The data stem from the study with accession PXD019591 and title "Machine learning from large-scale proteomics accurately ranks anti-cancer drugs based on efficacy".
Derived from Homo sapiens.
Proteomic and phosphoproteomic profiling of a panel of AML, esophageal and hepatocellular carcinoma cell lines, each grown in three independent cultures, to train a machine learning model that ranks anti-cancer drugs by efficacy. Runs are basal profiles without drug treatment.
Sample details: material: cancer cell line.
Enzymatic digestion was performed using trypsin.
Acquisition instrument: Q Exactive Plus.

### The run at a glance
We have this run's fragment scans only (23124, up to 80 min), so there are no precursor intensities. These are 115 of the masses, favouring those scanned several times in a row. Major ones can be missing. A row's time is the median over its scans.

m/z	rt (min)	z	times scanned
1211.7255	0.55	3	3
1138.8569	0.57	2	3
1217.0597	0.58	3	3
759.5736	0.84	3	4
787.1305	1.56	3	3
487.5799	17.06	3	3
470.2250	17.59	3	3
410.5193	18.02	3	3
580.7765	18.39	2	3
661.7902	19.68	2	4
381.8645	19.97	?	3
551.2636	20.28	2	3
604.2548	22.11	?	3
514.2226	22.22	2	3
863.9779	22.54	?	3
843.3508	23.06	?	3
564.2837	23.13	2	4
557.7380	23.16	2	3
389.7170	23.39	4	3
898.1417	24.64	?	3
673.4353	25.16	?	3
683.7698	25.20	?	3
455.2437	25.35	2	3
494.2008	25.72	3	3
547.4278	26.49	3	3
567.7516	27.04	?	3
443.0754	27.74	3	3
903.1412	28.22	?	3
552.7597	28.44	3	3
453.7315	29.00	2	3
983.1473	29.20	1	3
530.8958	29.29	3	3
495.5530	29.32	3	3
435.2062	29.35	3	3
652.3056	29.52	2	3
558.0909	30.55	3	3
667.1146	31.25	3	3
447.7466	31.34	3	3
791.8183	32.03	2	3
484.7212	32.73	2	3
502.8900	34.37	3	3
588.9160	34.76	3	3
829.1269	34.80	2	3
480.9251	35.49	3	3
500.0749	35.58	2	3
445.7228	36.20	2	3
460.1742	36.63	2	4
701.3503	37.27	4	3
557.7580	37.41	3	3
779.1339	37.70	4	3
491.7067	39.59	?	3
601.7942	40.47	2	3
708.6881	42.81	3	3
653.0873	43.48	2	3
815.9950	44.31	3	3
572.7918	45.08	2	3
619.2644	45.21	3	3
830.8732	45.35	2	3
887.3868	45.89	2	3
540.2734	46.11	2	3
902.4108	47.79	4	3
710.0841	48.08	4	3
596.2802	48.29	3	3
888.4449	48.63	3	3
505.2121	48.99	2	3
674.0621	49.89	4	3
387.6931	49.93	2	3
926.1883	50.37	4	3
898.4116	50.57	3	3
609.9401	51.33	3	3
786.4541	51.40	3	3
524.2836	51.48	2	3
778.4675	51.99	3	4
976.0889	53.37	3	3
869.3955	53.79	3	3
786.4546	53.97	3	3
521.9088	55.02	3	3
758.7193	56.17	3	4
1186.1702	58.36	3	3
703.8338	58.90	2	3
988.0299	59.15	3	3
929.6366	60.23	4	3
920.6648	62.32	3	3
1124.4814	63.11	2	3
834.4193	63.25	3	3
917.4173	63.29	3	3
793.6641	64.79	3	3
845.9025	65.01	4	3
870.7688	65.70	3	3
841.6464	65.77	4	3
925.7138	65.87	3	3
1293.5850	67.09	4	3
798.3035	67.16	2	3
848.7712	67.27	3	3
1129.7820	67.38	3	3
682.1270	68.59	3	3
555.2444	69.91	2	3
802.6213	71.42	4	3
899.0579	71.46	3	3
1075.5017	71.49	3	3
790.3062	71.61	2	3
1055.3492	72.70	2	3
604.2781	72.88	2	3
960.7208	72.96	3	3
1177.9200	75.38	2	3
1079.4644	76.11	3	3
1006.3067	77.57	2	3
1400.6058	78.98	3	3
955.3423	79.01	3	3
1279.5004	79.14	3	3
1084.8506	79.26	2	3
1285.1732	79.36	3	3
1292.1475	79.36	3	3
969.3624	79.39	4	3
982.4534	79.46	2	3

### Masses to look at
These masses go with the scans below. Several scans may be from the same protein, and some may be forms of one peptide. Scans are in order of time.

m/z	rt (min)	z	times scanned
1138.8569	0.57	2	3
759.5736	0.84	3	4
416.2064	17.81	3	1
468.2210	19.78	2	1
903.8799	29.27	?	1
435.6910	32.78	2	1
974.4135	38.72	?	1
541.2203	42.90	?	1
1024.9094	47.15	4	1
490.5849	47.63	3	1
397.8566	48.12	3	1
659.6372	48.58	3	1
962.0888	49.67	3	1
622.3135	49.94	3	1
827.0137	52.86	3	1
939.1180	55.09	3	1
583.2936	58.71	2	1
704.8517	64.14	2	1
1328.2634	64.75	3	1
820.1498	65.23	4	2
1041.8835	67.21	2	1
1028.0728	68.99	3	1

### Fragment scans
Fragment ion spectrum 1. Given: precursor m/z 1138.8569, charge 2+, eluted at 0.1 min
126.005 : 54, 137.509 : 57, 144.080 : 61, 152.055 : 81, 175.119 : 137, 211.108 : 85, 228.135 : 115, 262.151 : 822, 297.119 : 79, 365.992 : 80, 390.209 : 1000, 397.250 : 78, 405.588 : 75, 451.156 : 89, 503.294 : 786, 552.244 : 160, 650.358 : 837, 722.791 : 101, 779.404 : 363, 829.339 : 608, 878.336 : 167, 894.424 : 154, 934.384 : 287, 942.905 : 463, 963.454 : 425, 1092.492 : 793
Rank 1: INS(ph)S(ph)GES(ph)GDES(ph)DEFLQSR (95%)
Protein: Eukaryotic translation initiation factor 5B (EIF5B, O60841)
Peaks accounted for: 175.119 [y1], 262.151 [y2], 390.209 [y3], 503.294 [y4], 650.358 [y5], 779.404 [y6], 894.424 [y7], 228.135 [b2], 963.454 [y8-H3PO4], 1092.492 [y9-H3PO4], 211.108 [b2-NH3]

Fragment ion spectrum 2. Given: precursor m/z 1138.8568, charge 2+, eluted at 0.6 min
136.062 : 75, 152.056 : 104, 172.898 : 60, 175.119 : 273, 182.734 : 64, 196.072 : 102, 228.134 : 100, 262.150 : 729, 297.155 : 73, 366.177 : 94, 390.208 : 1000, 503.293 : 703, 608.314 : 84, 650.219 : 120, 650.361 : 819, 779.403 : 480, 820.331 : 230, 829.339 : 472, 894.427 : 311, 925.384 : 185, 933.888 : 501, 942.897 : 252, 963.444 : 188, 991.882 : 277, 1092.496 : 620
The same precursor as scan 1. The peaks in common include scan 1's b2, y1, y2, y3, y4, y5, y6 and y7.
Rank 1: INS(ph)S(ph)GES(ph)GDES(ph)DEFLQSR (95%)
Protein: Eukaryotic translation initiation factor 5B (EIF5B, O60841)
Peaks accounted for: 175.119 [y1], 262.150 [y2], 390.208 [y3], 503.293 [y4], 650.361 [y5], 779.403 [y6], 894.427 [y7], 228.134 [b2], 963.444 [y8-H3PO4], 1092.496 [y9-H3PO4], 297.155 [b3-H3PO4], 650.219 [b6-H3PO4]

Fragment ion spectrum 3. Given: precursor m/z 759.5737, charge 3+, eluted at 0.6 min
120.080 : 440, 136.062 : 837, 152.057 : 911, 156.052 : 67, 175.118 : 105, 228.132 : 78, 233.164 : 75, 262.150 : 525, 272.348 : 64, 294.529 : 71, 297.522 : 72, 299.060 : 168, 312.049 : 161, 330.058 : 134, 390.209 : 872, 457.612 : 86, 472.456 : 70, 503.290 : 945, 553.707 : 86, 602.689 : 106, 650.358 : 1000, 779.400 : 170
Same neutral mass as scan 1, in a different charge state. The peaks in common include scan 1's b2, y1, y2, y3, y4, y5 and y6.
Rank 1: INS(ph)S(ph)GES(ph)GDES(ph)DEFLQSR (80%)
Protein: Eukaryotic translation initiation factor 5B (EIF5B, O60841), if the peptide is right
Peaks accounted for: 175.118 [y1], 262.150 [y2], 390.209 [y3], 503.290 [y4], 650.358 [y5], 779.400 [y6], 228.132 [b2], 120.080 [immonium F]

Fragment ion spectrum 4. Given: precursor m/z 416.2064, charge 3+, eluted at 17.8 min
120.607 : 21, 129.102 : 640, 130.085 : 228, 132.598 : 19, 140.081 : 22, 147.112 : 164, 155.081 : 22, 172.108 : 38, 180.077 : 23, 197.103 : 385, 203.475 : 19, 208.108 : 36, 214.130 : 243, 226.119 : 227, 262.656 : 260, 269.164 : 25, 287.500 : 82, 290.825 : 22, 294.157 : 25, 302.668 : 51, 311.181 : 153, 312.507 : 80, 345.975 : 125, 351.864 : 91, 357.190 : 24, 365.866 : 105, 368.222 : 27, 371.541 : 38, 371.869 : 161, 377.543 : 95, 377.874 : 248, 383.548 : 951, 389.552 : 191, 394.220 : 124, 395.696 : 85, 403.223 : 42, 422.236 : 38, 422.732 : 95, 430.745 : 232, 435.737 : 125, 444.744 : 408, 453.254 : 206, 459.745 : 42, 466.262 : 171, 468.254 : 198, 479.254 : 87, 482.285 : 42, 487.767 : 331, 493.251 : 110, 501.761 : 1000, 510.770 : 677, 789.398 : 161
Rank 1: GRPGRPPS(ph)TNK (50%); GRPGRPPST(ph)NK (50%)
Positional isomers that this scan does not fully resolve.
Protein: Cohesin subunit SA-1 (STAG1, Q8WVM7)
Fragments explained for the first candidate: 147.112 [y1], 214.130 [b2], 311.181 [b3], 262.656 [b5^2], 129.102 [y1-H2O], 130.085 [y1-NH3], 468.254 [y9-H3PO4^2], 197.103 [b2-NH3], 294.157 [b3-NH3], 302.668 [b6-NH3^2], 394.220 [b8-H3PO4^2], 444.744 [b9-H3PO4^2], 501.761 [b10-H3PO4^2], 383.548 [prec-H3PO4^3], 155.081 [int PG]

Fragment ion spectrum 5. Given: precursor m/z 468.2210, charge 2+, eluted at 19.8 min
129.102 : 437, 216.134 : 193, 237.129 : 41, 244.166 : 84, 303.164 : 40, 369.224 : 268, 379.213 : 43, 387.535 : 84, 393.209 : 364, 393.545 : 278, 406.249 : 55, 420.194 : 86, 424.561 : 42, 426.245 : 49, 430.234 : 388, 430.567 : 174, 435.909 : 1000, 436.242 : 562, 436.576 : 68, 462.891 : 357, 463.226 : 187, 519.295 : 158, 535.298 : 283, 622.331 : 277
Rank 1: KSSS(ph)PPPR (45%)
Protein: Thyroid hormone receptor-associated protein 3 (THRAP3, Q9Y2W1), if the peptide is right
Peaks accounted for: 369.224 [y3], 216.134 [b2], 303.164 [b3], 535.298 [y5-H3PO4], 622.331 [y6-H3PO4]

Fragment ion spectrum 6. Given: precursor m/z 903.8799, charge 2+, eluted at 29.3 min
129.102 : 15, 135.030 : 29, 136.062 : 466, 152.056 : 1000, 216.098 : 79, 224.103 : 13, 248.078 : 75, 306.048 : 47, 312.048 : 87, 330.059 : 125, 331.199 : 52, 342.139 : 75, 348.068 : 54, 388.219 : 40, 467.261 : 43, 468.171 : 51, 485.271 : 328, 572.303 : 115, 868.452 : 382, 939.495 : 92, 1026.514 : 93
Rank 1: SQGS(ph)PEDSAPQASPGPSK (95%)
Protein: GEM-interacting protein (GMIP, Q9P107)
Peaks accounted for: 331.199 [y3], 388.219 [y4], 485.271 [y5], 572.303 [y6], 868.452 [y9], 939.495 [y10], 1026.514 [y11], 216.098 [b2], 129.102 [y1-H2O], 467.261 [y5-H2O], 342.139 [b4-H3PO4]

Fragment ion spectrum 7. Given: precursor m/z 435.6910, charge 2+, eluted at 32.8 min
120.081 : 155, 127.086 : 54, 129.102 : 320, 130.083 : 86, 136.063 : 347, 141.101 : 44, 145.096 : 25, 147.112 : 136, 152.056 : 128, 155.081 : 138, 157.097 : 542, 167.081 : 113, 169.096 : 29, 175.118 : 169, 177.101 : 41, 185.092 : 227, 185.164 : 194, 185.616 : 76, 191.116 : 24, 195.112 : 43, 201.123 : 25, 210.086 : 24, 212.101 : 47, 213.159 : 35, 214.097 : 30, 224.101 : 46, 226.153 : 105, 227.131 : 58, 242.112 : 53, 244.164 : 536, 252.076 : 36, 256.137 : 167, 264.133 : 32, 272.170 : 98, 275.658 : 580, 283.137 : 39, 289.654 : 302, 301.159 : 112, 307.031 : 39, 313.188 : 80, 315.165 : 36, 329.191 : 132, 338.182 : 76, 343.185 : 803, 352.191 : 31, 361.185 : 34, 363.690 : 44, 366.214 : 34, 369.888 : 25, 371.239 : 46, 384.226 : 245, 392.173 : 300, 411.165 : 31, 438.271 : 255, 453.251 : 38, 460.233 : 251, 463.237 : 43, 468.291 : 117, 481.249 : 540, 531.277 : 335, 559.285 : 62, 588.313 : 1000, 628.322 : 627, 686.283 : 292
Rank 1: SPGFAS(ph)PK (99%)
Protein: Nuclear pore complex protein Nup153 (NUP153, P49790)
Peaks accounted for: 147.112 [y1], 244.164 [y2], 411.165 [y3], 686.283 [y6], 392.173 [y7^2], 185.092 [b2], 242.112 [b3], 129.102 [y1-H2O], 226.153 [y2-H2O], 313.188 [y3-H3PO4], 384.226 [y4-H3PO4], 588.313 [y6-H3PO4], 343.185 [y7-H3PO4^2], 167.081 [b2-H2O], 224.101 [b3-H2O], 157.097 [a2], 127.086 [int PG-CO], 155.081 [int PG], 120.081 [immonium F]

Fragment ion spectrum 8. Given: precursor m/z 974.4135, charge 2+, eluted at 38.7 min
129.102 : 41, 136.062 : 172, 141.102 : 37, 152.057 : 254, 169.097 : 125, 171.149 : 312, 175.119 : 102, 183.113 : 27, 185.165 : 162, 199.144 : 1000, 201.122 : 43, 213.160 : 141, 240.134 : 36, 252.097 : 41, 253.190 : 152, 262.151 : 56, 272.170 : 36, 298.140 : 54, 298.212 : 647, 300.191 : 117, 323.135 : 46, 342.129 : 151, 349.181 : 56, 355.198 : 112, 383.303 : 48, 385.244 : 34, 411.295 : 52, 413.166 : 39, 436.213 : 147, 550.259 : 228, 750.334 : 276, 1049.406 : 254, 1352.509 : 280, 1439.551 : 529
Rank 1: VVVISSSEDS(ph)DAENSSSR (90%); VVVISSS(ph)EDSDAENSSSR (5%)
Positional isomers that this scan does not fully resolve.
Protein: Protein PML (PML, P29590)
Fragments explained for the first candidate: 175.119 [y1], 262.151 [y2], 349.181 [y3], 436.213 [y4], 550.259 [y5], 750.334 [y7], 199.144 [b2], 298.212 [b3], 411.295 [b4], 1049.406 [y10-H3PO4], 1352.509 [y13-H3PO4], 1439.551 [y14-H3PO4], 171.149 [a2], 383.303 [a4], 183.113 [int IS-H2O], 185.165 [int VI-CO], 201.122 [int IS], 213.160 [int VI], 300.191 [int VIS]

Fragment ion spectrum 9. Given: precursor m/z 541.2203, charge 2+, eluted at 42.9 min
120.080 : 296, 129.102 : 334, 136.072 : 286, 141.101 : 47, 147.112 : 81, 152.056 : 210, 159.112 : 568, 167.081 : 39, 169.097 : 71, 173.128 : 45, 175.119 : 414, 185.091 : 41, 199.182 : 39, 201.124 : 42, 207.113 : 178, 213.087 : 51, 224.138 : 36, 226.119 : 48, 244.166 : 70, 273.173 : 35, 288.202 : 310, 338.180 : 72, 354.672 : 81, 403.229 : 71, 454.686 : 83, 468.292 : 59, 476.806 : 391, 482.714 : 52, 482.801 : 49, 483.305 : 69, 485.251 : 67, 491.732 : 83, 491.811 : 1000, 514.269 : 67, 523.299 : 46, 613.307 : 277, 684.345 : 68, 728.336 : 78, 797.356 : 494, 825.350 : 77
Rank 1: SVS(ph)DQFYR (75%); S(ph)VSDQFYR (25%)
Positional isomers that this scan does not fully resolve.
Protein: Eukaryotic translation initiation factor 5 (EIF5, P55010)
Fragments explained for the first candidate: 175.119 [y1], 338.180 [y2], 485.251 [y3], 613.307 [y4], 728.336 [y5], 797.356 [y6-H3PO4], 169.097 [b2-H2O], 159.112 [a2], 120.080 [immonium F]

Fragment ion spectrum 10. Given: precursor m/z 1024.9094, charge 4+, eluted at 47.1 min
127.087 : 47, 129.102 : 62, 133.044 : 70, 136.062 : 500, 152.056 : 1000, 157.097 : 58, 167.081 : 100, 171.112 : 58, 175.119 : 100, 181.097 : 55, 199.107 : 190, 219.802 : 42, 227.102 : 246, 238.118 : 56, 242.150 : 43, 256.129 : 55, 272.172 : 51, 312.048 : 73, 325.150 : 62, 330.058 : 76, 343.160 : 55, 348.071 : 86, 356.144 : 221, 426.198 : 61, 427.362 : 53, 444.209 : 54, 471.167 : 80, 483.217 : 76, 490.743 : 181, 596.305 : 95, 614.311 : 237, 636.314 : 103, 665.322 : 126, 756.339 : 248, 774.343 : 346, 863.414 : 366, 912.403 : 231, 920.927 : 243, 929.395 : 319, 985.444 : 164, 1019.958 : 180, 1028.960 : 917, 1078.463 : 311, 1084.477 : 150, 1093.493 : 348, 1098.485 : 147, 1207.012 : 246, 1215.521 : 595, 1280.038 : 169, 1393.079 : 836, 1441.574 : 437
Rank 1: TGPTSGLC(cam)PSASPEEDEESEDY(ph)QNSASIHQWRES(ph)R (30%); TGPTSGLC(cam)PSASPEEDEESEDYQNS(ph)ASIHQWRES(ph)R (30%); TGPTSGLC(cam)PSASPEEDEESEDYQNSAS(ph)IHQWRES(ph)R (15%); TGPTSGLC(cam)PSAS(ph)PEEDEESEDYQNSASIHQWRES(ph)R (5%)
Positional isomers that this scan does not fully resolve.
Protein: Linker for activation of T-cells family member 2 (LAT2, Q9GZY6), if the peptide is right
Fragments explained for the first candidate: 175.119 [y1], 1078.463 [y7], 256.129 [b3], 444.209 [b5], 614.311 [b7], 774.343 [b8], 490.743 [y7-H3PO4^2], 912.403 [y14-H3PO4^2], 238.118 [b3-H2O], 426.198 [b5-H2O], 483.217 [b6-H2O], 596.305 [b7-H2O], 756.339 [b8-H2O], 1098.485 [b12-H2O], 343.160 [int GPTS], 356.144 [int PEE], 133.044 [immonium C(cam)]

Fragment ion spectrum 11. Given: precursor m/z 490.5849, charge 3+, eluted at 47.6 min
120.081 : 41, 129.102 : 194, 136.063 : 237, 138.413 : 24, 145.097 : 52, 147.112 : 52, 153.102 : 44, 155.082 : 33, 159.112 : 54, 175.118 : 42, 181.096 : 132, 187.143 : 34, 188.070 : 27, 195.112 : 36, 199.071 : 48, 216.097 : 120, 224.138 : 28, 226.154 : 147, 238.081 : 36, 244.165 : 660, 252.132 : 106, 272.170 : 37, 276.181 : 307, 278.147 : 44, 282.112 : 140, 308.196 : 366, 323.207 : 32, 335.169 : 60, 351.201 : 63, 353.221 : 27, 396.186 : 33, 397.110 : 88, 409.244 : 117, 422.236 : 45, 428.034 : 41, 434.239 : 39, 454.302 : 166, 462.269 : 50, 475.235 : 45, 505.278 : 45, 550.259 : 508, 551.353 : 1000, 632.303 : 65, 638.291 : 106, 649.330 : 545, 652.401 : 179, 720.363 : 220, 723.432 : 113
Rank 1: SQT(ph)PPGVATPPIPK (99%)
Protein: Mediator of RNA polymerase II transcription subunit 1 (MED1, Q15648)
Peaks accounted for: 147.112 [y1], 244.165 [y2], 454.302 [y4], 551.353 [y5], 276.181 [y5^2], 652.401 [y6], 723.432 [y7], 216.097 [b2], 397.110 [b3], 129.102 [y1-H2O], 226.154 [y2-H2O], 353.221 [y7-H2O^2], 199.071 [b2-NH3], 396.186 [b4-H3PO4], 550.259 [b6-H3PO4], 649.330 [b7-H3PO4], 720.363 [b8-H3PO4], 155.082 [int PG], 195.112 [int PP], 252.132 [int PPG], 308.196 [int PPI], 351.201 [int PPGV], 409.244 [int TPPI], 422.236 [int PPGVA]

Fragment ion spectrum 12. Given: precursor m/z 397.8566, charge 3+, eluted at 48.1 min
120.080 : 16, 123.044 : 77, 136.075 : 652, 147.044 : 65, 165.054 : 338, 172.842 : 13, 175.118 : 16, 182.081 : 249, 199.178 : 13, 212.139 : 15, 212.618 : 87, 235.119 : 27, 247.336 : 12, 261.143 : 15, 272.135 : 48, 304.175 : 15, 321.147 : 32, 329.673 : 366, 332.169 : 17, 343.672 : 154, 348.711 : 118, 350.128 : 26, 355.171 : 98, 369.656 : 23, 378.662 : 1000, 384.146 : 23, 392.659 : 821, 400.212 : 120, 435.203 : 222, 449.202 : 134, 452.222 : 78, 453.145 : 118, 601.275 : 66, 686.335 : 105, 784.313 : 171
Rank 1: DRT(ph)PPHLLY (99%)
Protein: Putative RNA-binding protein 15B (RBM15B, Q8NDT2)
Peaks accounted for: 182.081 [y1], 272.135 [b2], 453.145 [b3], 784.313 [b6], 392.659 [b6^2], 449.202 [b7^2], 355.171 [b3-H3PO4], 452.222 [b4-H3PO4], 686.335 [b6-H3PO4], 343.672 [b6-H3PO4^2], 384.146 [b6-NH3^2], 400.212 [b7-H3PO4^2], 235.119 [int PH], 332.169 [int PPH], 136.075 [immonium Y]

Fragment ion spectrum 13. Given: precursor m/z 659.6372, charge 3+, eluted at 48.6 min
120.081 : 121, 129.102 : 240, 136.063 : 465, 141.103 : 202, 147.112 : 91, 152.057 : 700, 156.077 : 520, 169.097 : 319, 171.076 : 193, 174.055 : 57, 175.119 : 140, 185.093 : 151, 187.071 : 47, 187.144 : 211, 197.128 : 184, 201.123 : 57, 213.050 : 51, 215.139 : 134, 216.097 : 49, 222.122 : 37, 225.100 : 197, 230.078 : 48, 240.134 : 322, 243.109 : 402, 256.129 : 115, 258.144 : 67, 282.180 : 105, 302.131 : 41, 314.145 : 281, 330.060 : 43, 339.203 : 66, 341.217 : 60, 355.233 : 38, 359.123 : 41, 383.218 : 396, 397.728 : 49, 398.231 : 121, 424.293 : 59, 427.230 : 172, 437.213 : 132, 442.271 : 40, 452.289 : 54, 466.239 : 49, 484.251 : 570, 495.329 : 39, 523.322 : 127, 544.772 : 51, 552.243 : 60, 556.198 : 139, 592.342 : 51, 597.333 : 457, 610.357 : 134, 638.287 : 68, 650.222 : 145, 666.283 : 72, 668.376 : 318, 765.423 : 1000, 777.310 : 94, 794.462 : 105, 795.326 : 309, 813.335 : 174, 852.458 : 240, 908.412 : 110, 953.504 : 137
Rank 1: EKS(ph)QDGGELTSPALGLASH (99%)
Protein: Homer protein homolog 3 (HOMER3, Q9NSC5)
Peaks accounted for: 156.077 [y1], 243.109 [y2], 314.145 [y3], 427.230 [y4], 484.251 [y5], 597.333 [y6], 668.376 [y7], 765.423 [y8], 383.218 [y8^2], 852.458 [y9], 953.504 [y10], 258.144 [b2], 225.100 [y2-H2O], 466.239 [y5-H2O], 240.134 [b2-H2O], 650.222 [b5-H2O], 813.335 [b8-H3PO4], 141.103 [int PA-CO], 169.097 [int PA], 185.093 [int SP], 187.071 [int GE], 187.144 [int LT-CO], 197.128 [int LT-H2O], 215.139 [int LT], 230.078 [int DGG], 256.129 [int SPA], 282.180 [int PAL], 339.203 [int PALG], 355.233 [int ALGL], 452.289 [int PALGL], 523.322 [int PALGLA]

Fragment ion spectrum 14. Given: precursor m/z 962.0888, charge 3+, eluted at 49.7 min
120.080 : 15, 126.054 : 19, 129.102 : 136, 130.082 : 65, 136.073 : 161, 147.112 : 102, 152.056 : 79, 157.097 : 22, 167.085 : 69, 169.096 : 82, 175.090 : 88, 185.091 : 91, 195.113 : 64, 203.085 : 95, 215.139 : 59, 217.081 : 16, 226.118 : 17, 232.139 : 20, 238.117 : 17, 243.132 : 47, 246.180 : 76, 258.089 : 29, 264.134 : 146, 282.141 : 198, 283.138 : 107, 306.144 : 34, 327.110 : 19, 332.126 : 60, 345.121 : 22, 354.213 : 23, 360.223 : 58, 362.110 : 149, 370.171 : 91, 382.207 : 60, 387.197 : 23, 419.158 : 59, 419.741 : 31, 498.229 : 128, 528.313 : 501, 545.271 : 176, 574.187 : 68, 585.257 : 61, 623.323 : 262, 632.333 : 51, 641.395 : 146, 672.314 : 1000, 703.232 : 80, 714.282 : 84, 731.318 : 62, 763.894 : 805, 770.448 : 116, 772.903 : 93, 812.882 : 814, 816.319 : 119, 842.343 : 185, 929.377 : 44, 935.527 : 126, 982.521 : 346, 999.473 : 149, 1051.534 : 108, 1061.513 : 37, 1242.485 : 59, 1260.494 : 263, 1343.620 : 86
Rank 1: MAESPC(cam)SPSGQQPPSPPS(ph)PDELPANVK (99%)
Protein: Protein scribble homolog (SCRIB, Q14160)
Peaks accounted for: 147.112 [y1], 246.180 [y2], 360.223 [y3], 528.313 [y5], 641.395 [y6], 982.521 [y9], 1343.620 [y12], 672.314 [y12^2], 812.882 [y15^2], 203.085 [b2], 332.126 [b3], 419.158 [b4], 1260.494 [b12], 129.102 [y1-H2O], 1051.534 [y10-H3PO4], 623.323 [y12-H3PO4^2], 763.894 [y15-H3PO4^2], 1242.485 [b12-H2O], 175.090 [a2], 157.097 [int SP-CO], 169.096 [int PA], 185.091 [int SP], 195.113 [int PP], 215.139 [int EL-CO], 217.081 [int ES], 226.118 [int QP], 243.132 [int EL], 258.089 [int PC(cam)], 283.138 [int PAN], 327.110 [int SPC(cam)-H2O], 345.121 [int SPC(cam)], 362.110 [int PPS(ph)], 370.171 [int PSGQ], 382.207 [int PANV], 498.229 [int PSGQQ], 574.187 [int PPS(ph)PD], 703.232 [int PPS(ph)PDE]

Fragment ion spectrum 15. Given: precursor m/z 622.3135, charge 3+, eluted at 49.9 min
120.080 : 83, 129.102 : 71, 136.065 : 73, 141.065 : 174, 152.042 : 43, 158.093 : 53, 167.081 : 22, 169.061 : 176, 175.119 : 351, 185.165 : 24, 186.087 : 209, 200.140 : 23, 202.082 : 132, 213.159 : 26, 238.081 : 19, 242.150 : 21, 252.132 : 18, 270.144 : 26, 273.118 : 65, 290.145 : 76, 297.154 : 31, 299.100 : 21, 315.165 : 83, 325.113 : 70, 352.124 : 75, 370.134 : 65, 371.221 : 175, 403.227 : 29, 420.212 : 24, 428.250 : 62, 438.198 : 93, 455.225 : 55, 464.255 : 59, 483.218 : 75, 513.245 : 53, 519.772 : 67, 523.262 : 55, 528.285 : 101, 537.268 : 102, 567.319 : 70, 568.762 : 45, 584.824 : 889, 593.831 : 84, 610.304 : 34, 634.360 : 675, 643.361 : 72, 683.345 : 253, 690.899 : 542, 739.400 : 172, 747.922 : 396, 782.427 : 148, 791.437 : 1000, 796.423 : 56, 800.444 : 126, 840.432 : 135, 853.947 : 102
Rank 1: ANSNLVLQADRS(ph)LIDR (99%)
Protein: U5 small nuclear ribonucleoprotein 200 kDa helicase (SNRNP200, O75643)
Peaks accounted for: 175.119 [y1], 290.145 [y2], 403.227 [y3], 420.212 [y6^2], 513.245 [y8^2], 683.345 [y11^2], 840.432 [y14^2], 186.087 [b2], 273.118 [b3], 371.221 [y6-H3PO4^2], 464.255 [y8-H3PO4^2], 528.285 [y9-H3PO4^2], 568.762 [y9-NH3^2], 584.824 [y10-H3PO4^2], 634.360 [y11-H3PO4^2], 690.899 [y12-H3PO4^2], 747.922 [y13-H3PO4^2], 791.437 [y14-H3PO4^2], 169.061 [b2-NH3], 370.134 [b4-NH3], 483.218 [b5-NH3], 739.400 [b14-H3PO4^2], 158.093 [a2], 185.165 [int LV-CO], 202.082 [int NS], 213.159 [int LV], 242.150 [int LQ], 297.154 [int SNL-H2O], 315.165 [int SNL]

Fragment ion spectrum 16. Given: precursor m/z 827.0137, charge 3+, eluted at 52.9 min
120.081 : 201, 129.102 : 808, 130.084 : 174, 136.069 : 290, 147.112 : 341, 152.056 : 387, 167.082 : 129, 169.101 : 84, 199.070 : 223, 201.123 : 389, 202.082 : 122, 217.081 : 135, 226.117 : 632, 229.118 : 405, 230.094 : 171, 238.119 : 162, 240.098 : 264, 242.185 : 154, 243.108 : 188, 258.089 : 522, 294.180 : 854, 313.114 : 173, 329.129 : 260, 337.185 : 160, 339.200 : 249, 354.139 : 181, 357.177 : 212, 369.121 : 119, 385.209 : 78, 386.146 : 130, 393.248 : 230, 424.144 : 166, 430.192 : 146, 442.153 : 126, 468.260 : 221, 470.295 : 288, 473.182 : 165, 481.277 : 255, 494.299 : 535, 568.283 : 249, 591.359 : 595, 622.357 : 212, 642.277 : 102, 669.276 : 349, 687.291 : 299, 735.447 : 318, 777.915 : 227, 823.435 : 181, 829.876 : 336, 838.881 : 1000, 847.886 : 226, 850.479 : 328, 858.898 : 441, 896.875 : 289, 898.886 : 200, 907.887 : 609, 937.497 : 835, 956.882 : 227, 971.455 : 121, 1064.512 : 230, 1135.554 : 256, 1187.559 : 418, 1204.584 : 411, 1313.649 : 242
Rank 1: VEQNSEPC(cam)AGSSS(ph)ESDLQTVFK (80%); VEQNSEPC(cam)AGSS(ph)SESDLQTVFK (10%); VEQNSEPC(cam)AGS(ph)SSESDLQTVFK (5%)
Positional isomers that this scan does not fully resolve.
Protein: Putative E3 ubiquitin-protein ligase UBR7 (UBR7, Q8N806)
Fragments explained for the first candidate: 147.112 [y1], 294.180 [y2], 393.248 [y3], 494.299 [y4], 622.357 [y5], 735.447 [y6], 937.497 [y8], 896.875 [y16^2], 229.118 [b2], 357.177 [b3], 687.291 [b6], 129.102 [y1-H2O], 130.084 [y1-NH3], 1135.554 [y10-H3PO4], 568.283 [y10-H3PO4^2], 847.886 [y16-H3PO4^2], 669.276 [b6-H2O], 201.123 [a2], 329.129 [int PC(cam)A], 386.146 [int PC(cam)AG], 473.182 [int PC(cam)AGS], 120.081 [immonium F]

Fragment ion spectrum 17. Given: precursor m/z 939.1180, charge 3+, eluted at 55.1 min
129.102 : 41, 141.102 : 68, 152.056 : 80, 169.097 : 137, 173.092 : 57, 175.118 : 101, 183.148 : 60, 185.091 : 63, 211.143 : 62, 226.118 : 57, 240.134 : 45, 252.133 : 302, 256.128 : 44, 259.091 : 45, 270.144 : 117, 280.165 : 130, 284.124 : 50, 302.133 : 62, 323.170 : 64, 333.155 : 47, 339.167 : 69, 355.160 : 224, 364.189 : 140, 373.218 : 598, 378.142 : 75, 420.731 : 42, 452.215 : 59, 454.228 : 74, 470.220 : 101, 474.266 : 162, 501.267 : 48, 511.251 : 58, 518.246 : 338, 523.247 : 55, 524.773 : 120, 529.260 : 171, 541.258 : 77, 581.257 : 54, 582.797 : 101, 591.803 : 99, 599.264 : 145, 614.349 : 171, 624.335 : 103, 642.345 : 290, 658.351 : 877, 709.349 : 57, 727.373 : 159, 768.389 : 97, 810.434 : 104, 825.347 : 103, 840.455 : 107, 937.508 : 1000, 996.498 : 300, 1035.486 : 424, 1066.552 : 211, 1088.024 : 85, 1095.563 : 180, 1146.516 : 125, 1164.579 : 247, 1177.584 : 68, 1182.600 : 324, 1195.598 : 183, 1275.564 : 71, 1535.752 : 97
Rank 1: LPSSSGLPAADVSPATAEEPLS(ph)PSTPTR (99%)
Protein: Zinc finger ZZ-type and EF-hand domain-containing protein 1 (ZZEF1, O43149)
Peaks accounted for: 175.118 [y1], 373.218 [y3], 474.266 [y4], 658.351 [y6], 825.347 [y7], 1035.486 [y9], 518.246 [y9^2], 211.143 [b2], 529.260 [b6], 642.345 [b7], 810.434 [b9], 996.498 [b11], 1095.563 [b12], 1182.600 [b13], 727.373 [y7-H3PO4], 364.189 [y7-H3PO4^2], 840.455 [y8-H3PO4], 420.731 [y8-H3PO4^2], 937.508 [y9-H3PO4], 1066.552 [y10-H3PO4], 1146.516 [y10-H2O], 1195.598 [y11-H3PO4], 1275.564 [y11-H2O], 768.389 [y15-H3PO4^2], 280.165 [b3-H2O], 454.228 [b5-H2O], 511.251 [b6-H2O], 624.335 [b7-H2O], 1164.579 [b13-H2O], 183.148 [a2], 501.267 [a6], 614.349 [a7], 141.102 [int PA-CO], 169.097 [int PA], 173.092 [int AT], 185.091 [int PS], 240.134 [int PAA], 252.133 [int PAT-H2O], 256.128 [int SPA], 259.091 [int EE], 270.144 [int PAT], 284.124 [int DVS-H2O], 302.133 [int DVS], 355.160 [int PAAD], 378.142 [int PLS(ph)], 541.258 [int PAADVS], 599.264 [int PATAEE]

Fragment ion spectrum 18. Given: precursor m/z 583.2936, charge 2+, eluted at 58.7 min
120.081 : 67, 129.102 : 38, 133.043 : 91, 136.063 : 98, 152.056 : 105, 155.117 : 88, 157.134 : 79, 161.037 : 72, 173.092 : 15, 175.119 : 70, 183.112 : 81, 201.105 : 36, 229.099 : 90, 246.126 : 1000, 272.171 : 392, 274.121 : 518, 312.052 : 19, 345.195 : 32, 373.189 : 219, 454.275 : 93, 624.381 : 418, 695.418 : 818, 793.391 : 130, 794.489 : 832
Rank 1: C(cam)LVAGLLS(ph)PR (99%)
Protein: Protein ELYS (AHCTF1, Q8WYP5)
Peaks accounted for: 175.119 [y1], 272.171 [y2], 793.391 [y7], 274.121 [b2], 373.189 [b3], 454.275 [y4-H3PO4], 624.381 [y6-H3PO4], 695.418 [y7-H3PO4], 794.489 [y8-H3PO4], 133.043 [a1], 246.126 [a2], 345.195 [a3]

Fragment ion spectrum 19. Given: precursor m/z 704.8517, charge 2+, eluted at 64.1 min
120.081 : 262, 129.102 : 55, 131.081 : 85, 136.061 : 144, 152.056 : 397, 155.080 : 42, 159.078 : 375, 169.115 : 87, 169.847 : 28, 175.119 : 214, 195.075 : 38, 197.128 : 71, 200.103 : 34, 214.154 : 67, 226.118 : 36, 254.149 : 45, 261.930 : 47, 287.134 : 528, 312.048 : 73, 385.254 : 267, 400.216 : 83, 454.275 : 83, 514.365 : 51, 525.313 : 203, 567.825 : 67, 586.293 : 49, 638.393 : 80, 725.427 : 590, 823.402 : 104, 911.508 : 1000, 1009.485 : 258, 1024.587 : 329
Rank 1: SAQIWSLAS(ph)PLR (99%)
Protein: Zinc finger protein 445 (ZNF445, P59923)
Peaks accounted for: 175.119 [y1], 385.254 [y3], 823.402 [y7], 1009.485 [y8], 159.078 [b2], 287.134 [b3], 400.216 [b4], 586.293 [b5], 454.275 [y4-H3PO4], 525.313 [y5-H3PO4], 638.393 [y6-H3PO4], 725.427 [y7-H3PO4], 911.508 [y8-H3PO4], 1024.587 [y9-H3PO4], 131.081 [a2], 200.103 [int AQ]

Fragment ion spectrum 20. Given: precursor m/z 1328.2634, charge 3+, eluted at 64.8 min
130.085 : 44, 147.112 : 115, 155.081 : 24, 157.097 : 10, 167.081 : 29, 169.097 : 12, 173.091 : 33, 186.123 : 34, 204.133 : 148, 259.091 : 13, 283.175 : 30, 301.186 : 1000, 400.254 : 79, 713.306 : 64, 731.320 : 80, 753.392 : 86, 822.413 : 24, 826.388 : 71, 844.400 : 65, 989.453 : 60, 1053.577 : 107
Rank 1: TAGEDTGVIYPSVEDSQEVC(cam)TTSFSTS(ph)PPSQLMVPGK with an M+1 precursor (20%); TAGEDTGVIYPSVEDS(ph)QEVC(cam)TTSFSTSPPSQLMVPGK with an M+1 precursor (10%); TAGEDTGVIYPS(ph)VEDSQEVC(cam)TTSFSTSPPSQLMVPGK with an M+1 precursor (10%)
Positional isomers that this scan does not fully resolve.
Protein: Isoform 2 of Autophagy-related protein 13 (ATG13, O75143-2) (or a close relative), if the peptide is right
Fragments explained for the first candidate: 147.112 [y1], 204.133 [y2], 301.186 [y3], 400.254 [y4], 1053.577 [y10], 173.091 [b2], 731.320 [b8], 844.400 [b9], 130.085 [y1-NH3], 186.123 [y2-H2O], 283.175 [y3-H2O], 155.081 [b2-H2O], 713.306 [b8-H2O], 826.388 [b9-H2O], 989.453 [b10-H2O], 157.097 [int GV]

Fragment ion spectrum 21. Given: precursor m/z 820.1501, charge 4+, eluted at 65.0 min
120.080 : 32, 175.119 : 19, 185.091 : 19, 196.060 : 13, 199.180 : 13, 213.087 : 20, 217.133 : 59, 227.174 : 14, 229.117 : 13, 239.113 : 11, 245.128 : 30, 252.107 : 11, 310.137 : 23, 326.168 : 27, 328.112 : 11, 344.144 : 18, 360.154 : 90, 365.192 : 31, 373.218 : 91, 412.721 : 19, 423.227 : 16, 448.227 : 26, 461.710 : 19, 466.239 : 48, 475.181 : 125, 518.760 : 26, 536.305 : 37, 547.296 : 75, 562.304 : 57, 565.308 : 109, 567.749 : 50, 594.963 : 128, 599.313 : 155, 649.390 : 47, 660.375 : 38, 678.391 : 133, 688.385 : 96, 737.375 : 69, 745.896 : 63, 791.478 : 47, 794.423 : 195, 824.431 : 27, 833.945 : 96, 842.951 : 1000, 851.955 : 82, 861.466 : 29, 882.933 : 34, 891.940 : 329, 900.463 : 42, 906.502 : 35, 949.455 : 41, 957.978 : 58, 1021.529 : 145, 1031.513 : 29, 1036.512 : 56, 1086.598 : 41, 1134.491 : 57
Rank 1: INHTVILDDPFDDPPDLLIPDRS(ph)PEPTR (99%)
Protein: Peptidyl-prolyl cis-trans isomerase-like 4 (PPIL4, Q8WUA2)
Peaks accounted for: 175.119 [y1], 373.218 [y3], 599.313 [y5], 461.710 [y7^2], 1134.491 [y9], 567.749 [y9^2], 737.375 [y12^2], 891.940 [y15^2], 594.963 [y15^3], 949.455 [y16^2], 365.192 [b3], 466.239 [b4], 565.308 [b5], 678.391 [b6], 791.478 [b7], 906.502 [b8], 1021.529 [b9], 824.431 [y7-H3PO4], 412.721 [y7-H3PO4^2], 1036.512 [y9-H3PO4], 518.760 [y9-H3PO4^2], 688.385 [y12-H3PO4^2], 745.896 [y13-H3PO4^2], 794.423 [y14-H3PO4^2], 842.951 [y15-H3PO4^2], 882.933 [y15-H2O^2], 900.463 [y16-H3PO4^2], 957.978 [y17-H3PO4^2], 1031.513 [y18-H3PO4^2], 448.227 [b4-H2O], 547.296 [b5-H2O], 660.375 [b6-H2O], 185.091 [int DP-CO], 199.180 [int IL-CO], 213.087 [int DP], 217.133 [int PF-CO], 227.174 [int IL], 229.117 [int LD], 239.113 [int HT], 245.128 [int PF], 252.107 [int NH], 310.137 [int DPP], 326.168 [int PDL], 328.112 [int DDP], 344.144 [int LDD], 360.154 [int DPF], 475.181 [int DDPF], 536.305 [int PPDLL], 649.390 [int PPDLLI], 120.080 [immonium F]

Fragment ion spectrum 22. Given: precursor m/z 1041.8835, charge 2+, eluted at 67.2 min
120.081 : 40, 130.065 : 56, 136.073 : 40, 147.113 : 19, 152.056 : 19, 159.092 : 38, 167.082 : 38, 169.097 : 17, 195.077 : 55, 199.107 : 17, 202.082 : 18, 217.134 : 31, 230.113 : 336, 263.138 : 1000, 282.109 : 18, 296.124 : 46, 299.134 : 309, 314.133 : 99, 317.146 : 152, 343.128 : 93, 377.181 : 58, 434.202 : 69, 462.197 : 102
Rank 1: TQSYPTDWS(ph)DDESNNPF (20%); TQSYPTDWSDDES(ph)NNPF (20%); TQS(ph)YPTDWSDDESNNPF (15%); TQSYPT(ph)DWSDDESNNPF (10%)
Positional isomers that this scan does not fully resolve.
Protein: Isoform 2 of Protein kinase C and casein kinase substrate in neurons protein 2 (PACSIN2, Q9UNF0-2) (or a close relative), if the peptide is right
Fragments explained for the first candidate: 263.138 [y2], 377.181 [y3], 230.113 [b2], 317.146 [b3], 299.134 [b3-H2O], 462.197 [b4-H2O], 199.107 [int PT], 202.082 [int SN], 296.124 [int PTD-H2O], 314.133 [int PTD], 120.081 [immonium F], 136.073 [immonium Y], 159.092 [immonium W]

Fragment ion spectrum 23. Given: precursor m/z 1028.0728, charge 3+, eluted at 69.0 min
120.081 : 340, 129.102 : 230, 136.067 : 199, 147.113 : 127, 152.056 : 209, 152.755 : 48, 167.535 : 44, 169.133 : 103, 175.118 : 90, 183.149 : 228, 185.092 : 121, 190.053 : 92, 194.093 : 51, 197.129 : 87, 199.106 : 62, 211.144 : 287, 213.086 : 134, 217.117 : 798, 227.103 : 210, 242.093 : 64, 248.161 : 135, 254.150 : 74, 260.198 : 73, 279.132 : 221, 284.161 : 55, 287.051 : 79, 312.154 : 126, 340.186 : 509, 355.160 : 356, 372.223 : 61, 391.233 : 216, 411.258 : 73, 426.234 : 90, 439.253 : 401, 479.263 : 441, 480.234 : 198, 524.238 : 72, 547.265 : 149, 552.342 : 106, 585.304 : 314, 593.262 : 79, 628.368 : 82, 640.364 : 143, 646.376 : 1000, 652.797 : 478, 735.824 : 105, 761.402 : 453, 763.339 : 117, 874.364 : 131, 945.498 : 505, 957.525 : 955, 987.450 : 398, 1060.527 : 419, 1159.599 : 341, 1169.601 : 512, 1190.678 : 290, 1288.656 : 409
Rank 1: RQFDEES(ph)LES(ph)FS(ph)SMPDPVDPTTVTK (45%); RQFDEES(ph)LES(ph)FSS(ph)MPDPVDPTTVTK (30%); RQFDEES(ph)LESFS(ph)S(ph)MPDPVDPTTVTK (10%)
Positional isomers that this scan does not fully resolve.
Protein: Pericentriolar material 1 protein (PCM1, Q15154)
Fragments explained for the first candidate: 147.113 [y1], 248.161 [y2], 646.376 [y6], 761.402 [y7], 957.525 [y9], 479.263 [y9^2], 1169.601 [y11], 585.304 [y11^2], 547.265 [b4], 129.102 [y1-H2O], 628.368 [y6-H2O], 874.364 [b7-H3PO4], 987.450 [b8-H3PO4], 312.154 [int DPV], 524.238 [int PDPVD], 120.081 [immonium F]

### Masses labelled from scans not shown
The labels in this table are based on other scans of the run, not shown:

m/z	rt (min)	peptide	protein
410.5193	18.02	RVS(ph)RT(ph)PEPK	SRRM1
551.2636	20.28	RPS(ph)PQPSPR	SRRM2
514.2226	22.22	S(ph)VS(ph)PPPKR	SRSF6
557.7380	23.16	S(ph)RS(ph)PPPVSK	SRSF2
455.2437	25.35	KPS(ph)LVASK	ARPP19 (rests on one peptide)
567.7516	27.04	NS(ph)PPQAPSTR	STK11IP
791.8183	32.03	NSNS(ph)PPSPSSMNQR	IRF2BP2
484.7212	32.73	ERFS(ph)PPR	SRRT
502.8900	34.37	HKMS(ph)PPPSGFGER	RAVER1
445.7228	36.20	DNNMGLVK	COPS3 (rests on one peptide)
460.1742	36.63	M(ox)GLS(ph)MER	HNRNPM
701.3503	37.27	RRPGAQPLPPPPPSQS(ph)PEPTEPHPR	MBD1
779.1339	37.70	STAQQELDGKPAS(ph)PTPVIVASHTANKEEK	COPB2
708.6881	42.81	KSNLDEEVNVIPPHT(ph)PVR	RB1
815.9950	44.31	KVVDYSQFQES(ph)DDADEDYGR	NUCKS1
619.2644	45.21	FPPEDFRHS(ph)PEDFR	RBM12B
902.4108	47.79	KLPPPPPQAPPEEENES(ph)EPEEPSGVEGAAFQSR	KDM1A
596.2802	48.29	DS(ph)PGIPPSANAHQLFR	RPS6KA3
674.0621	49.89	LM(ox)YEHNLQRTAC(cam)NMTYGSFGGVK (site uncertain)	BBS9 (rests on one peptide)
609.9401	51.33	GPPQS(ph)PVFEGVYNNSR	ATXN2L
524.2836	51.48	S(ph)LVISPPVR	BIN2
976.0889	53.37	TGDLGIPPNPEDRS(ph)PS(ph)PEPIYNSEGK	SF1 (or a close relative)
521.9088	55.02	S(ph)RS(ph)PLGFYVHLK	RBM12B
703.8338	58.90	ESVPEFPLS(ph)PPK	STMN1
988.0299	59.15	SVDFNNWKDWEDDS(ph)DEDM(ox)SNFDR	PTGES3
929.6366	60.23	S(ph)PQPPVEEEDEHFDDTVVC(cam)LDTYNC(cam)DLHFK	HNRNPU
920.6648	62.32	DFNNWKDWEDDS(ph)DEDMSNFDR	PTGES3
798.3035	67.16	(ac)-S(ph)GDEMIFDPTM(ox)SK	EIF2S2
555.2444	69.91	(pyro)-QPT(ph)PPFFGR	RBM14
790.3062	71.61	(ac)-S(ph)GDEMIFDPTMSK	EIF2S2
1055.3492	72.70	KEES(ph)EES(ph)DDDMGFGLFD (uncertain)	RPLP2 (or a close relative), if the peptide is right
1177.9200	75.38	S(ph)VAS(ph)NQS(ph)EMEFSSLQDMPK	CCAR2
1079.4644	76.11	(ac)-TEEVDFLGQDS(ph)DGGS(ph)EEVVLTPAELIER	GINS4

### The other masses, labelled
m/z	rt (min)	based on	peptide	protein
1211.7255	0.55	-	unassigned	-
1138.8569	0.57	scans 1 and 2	INS(ph)S(ph)GES(ph)GDES(ph)DEFLQSR	EIF5B
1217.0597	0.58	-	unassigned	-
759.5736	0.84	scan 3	INS(ph)S(ph)GES(ph)GDES(ph)DEFLQSR (uncertain)	EIF5B, if the peptide is right
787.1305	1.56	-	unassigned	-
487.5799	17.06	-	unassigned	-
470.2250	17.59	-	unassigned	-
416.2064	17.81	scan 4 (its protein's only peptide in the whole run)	GRPGRPPS(ph)TNK (site uncertain)	STAG1 (rests on one peptide)
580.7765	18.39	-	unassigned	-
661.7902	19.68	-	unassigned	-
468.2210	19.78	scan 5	KSSS(ph)PPPR (only a guess)	THRAP3, if the peptide is right
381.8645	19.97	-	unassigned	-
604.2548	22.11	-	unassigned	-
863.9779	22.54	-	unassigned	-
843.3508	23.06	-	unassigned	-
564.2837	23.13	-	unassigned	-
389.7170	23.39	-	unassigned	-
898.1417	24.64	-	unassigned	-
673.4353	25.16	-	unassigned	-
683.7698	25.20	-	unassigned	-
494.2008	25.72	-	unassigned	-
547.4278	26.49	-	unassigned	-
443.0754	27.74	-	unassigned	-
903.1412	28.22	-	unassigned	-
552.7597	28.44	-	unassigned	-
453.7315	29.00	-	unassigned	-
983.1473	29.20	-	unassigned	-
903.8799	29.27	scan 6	SQGS(ph)PEDSAPQASPGPSK	GMIP
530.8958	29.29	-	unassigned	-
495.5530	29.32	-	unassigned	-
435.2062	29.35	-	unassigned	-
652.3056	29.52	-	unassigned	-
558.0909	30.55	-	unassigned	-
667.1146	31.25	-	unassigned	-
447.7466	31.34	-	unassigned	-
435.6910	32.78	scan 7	SPGFAS(ph)PK	NUP153
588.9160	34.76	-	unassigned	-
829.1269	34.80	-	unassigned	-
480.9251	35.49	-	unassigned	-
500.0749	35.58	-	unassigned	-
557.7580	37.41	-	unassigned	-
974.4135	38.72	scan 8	VVVISSSEDS(ph)DAENSSSR (site uncertain)	PML
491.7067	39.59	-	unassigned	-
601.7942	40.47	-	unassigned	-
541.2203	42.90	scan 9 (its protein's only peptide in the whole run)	SVS(ph)DQFYR (site uncertain)	EIF5 (rests on one peptide)
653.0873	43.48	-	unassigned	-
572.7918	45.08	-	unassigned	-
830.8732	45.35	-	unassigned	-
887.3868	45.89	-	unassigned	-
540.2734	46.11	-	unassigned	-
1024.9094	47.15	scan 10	TGPTSGLC(cam)PSASPEEDEESEDY(ph)QNSASIHQWRES(ph)R (only a guess)	LAT2, if the peptide is right
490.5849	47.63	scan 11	SQT(ph)PPGVATPPIPK	MED1
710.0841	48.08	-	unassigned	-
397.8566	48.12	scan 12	DRT(ph)PPHLLY	RBM15B
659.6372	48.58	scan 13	EKS(ph)QDGGELTSPALGLASH	HOMER3
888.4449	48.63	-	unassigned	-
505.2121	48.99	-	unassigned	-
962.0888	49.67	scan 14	MAESPC(cam)SPSGQQPPSPPS(ph)PDELPANVK	SCRIB
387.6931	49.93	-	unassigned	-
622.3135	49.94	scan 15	ANSNLVLQADRS(ph)LIDR	SNRNP200
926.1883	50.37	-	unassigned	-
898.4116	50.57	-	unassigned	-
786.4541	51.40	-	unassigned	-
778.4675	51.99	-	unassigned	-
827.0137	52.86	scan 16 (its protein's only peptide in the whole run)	VEQNSEPC(cam)AGSSS(ph)ESDLQTVFK (site uncertain)	UBR7 (rests on one peptide)
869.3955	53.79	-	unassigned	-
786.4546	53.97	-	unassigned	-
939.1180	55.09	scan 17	LPSSSGLPAADVSPATAEEPLS(ph)PSTPTR	ZZEF1
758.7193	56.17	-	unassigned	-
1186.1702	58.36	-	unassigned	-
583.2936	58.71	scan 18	C(cam)LVAGLLS(ph)PR	AHCTF1
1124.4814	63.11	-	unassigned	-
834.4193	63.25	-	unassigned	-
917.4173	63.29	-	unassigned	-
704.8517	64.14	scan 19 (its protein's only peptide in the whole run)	SAQIWSLAS(ph)PLR	ZNF445 (rests on one peptide)
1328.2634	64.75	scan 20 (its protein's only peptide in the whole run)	TAGEDTGVIYPSVEDSQEVC(cam)TTSFSTS(ph)PPSQLMVPGK with an M+1 precursor (only a guess)	ATG13 (or a close relative), if the peptide is right (rests on one peptide)
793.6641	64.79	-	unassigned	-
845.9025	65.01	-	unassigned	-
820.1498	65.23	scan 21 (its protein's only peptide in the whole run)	INHTVILDDPFDDPPDLLIPDRS(ph)PEPTR	PPIL4 (rests on one peptide)
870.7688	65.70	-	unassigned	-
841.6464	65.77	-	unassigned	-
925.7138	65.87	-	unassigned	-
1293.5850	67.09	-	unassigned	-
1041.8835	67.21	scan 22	TQSYPTDWS(ph)DDESNNPF (only a guess)	PACSIN2 (or a close relative), if the peptide is right
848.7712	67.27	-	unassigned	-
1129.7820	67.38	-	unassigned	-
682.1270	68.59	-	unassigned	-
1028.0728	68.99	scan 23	RQFDEES(ph)LES(ph)FS(ph)SMPDPVDPTTVTK (site uncertain)	PCM1
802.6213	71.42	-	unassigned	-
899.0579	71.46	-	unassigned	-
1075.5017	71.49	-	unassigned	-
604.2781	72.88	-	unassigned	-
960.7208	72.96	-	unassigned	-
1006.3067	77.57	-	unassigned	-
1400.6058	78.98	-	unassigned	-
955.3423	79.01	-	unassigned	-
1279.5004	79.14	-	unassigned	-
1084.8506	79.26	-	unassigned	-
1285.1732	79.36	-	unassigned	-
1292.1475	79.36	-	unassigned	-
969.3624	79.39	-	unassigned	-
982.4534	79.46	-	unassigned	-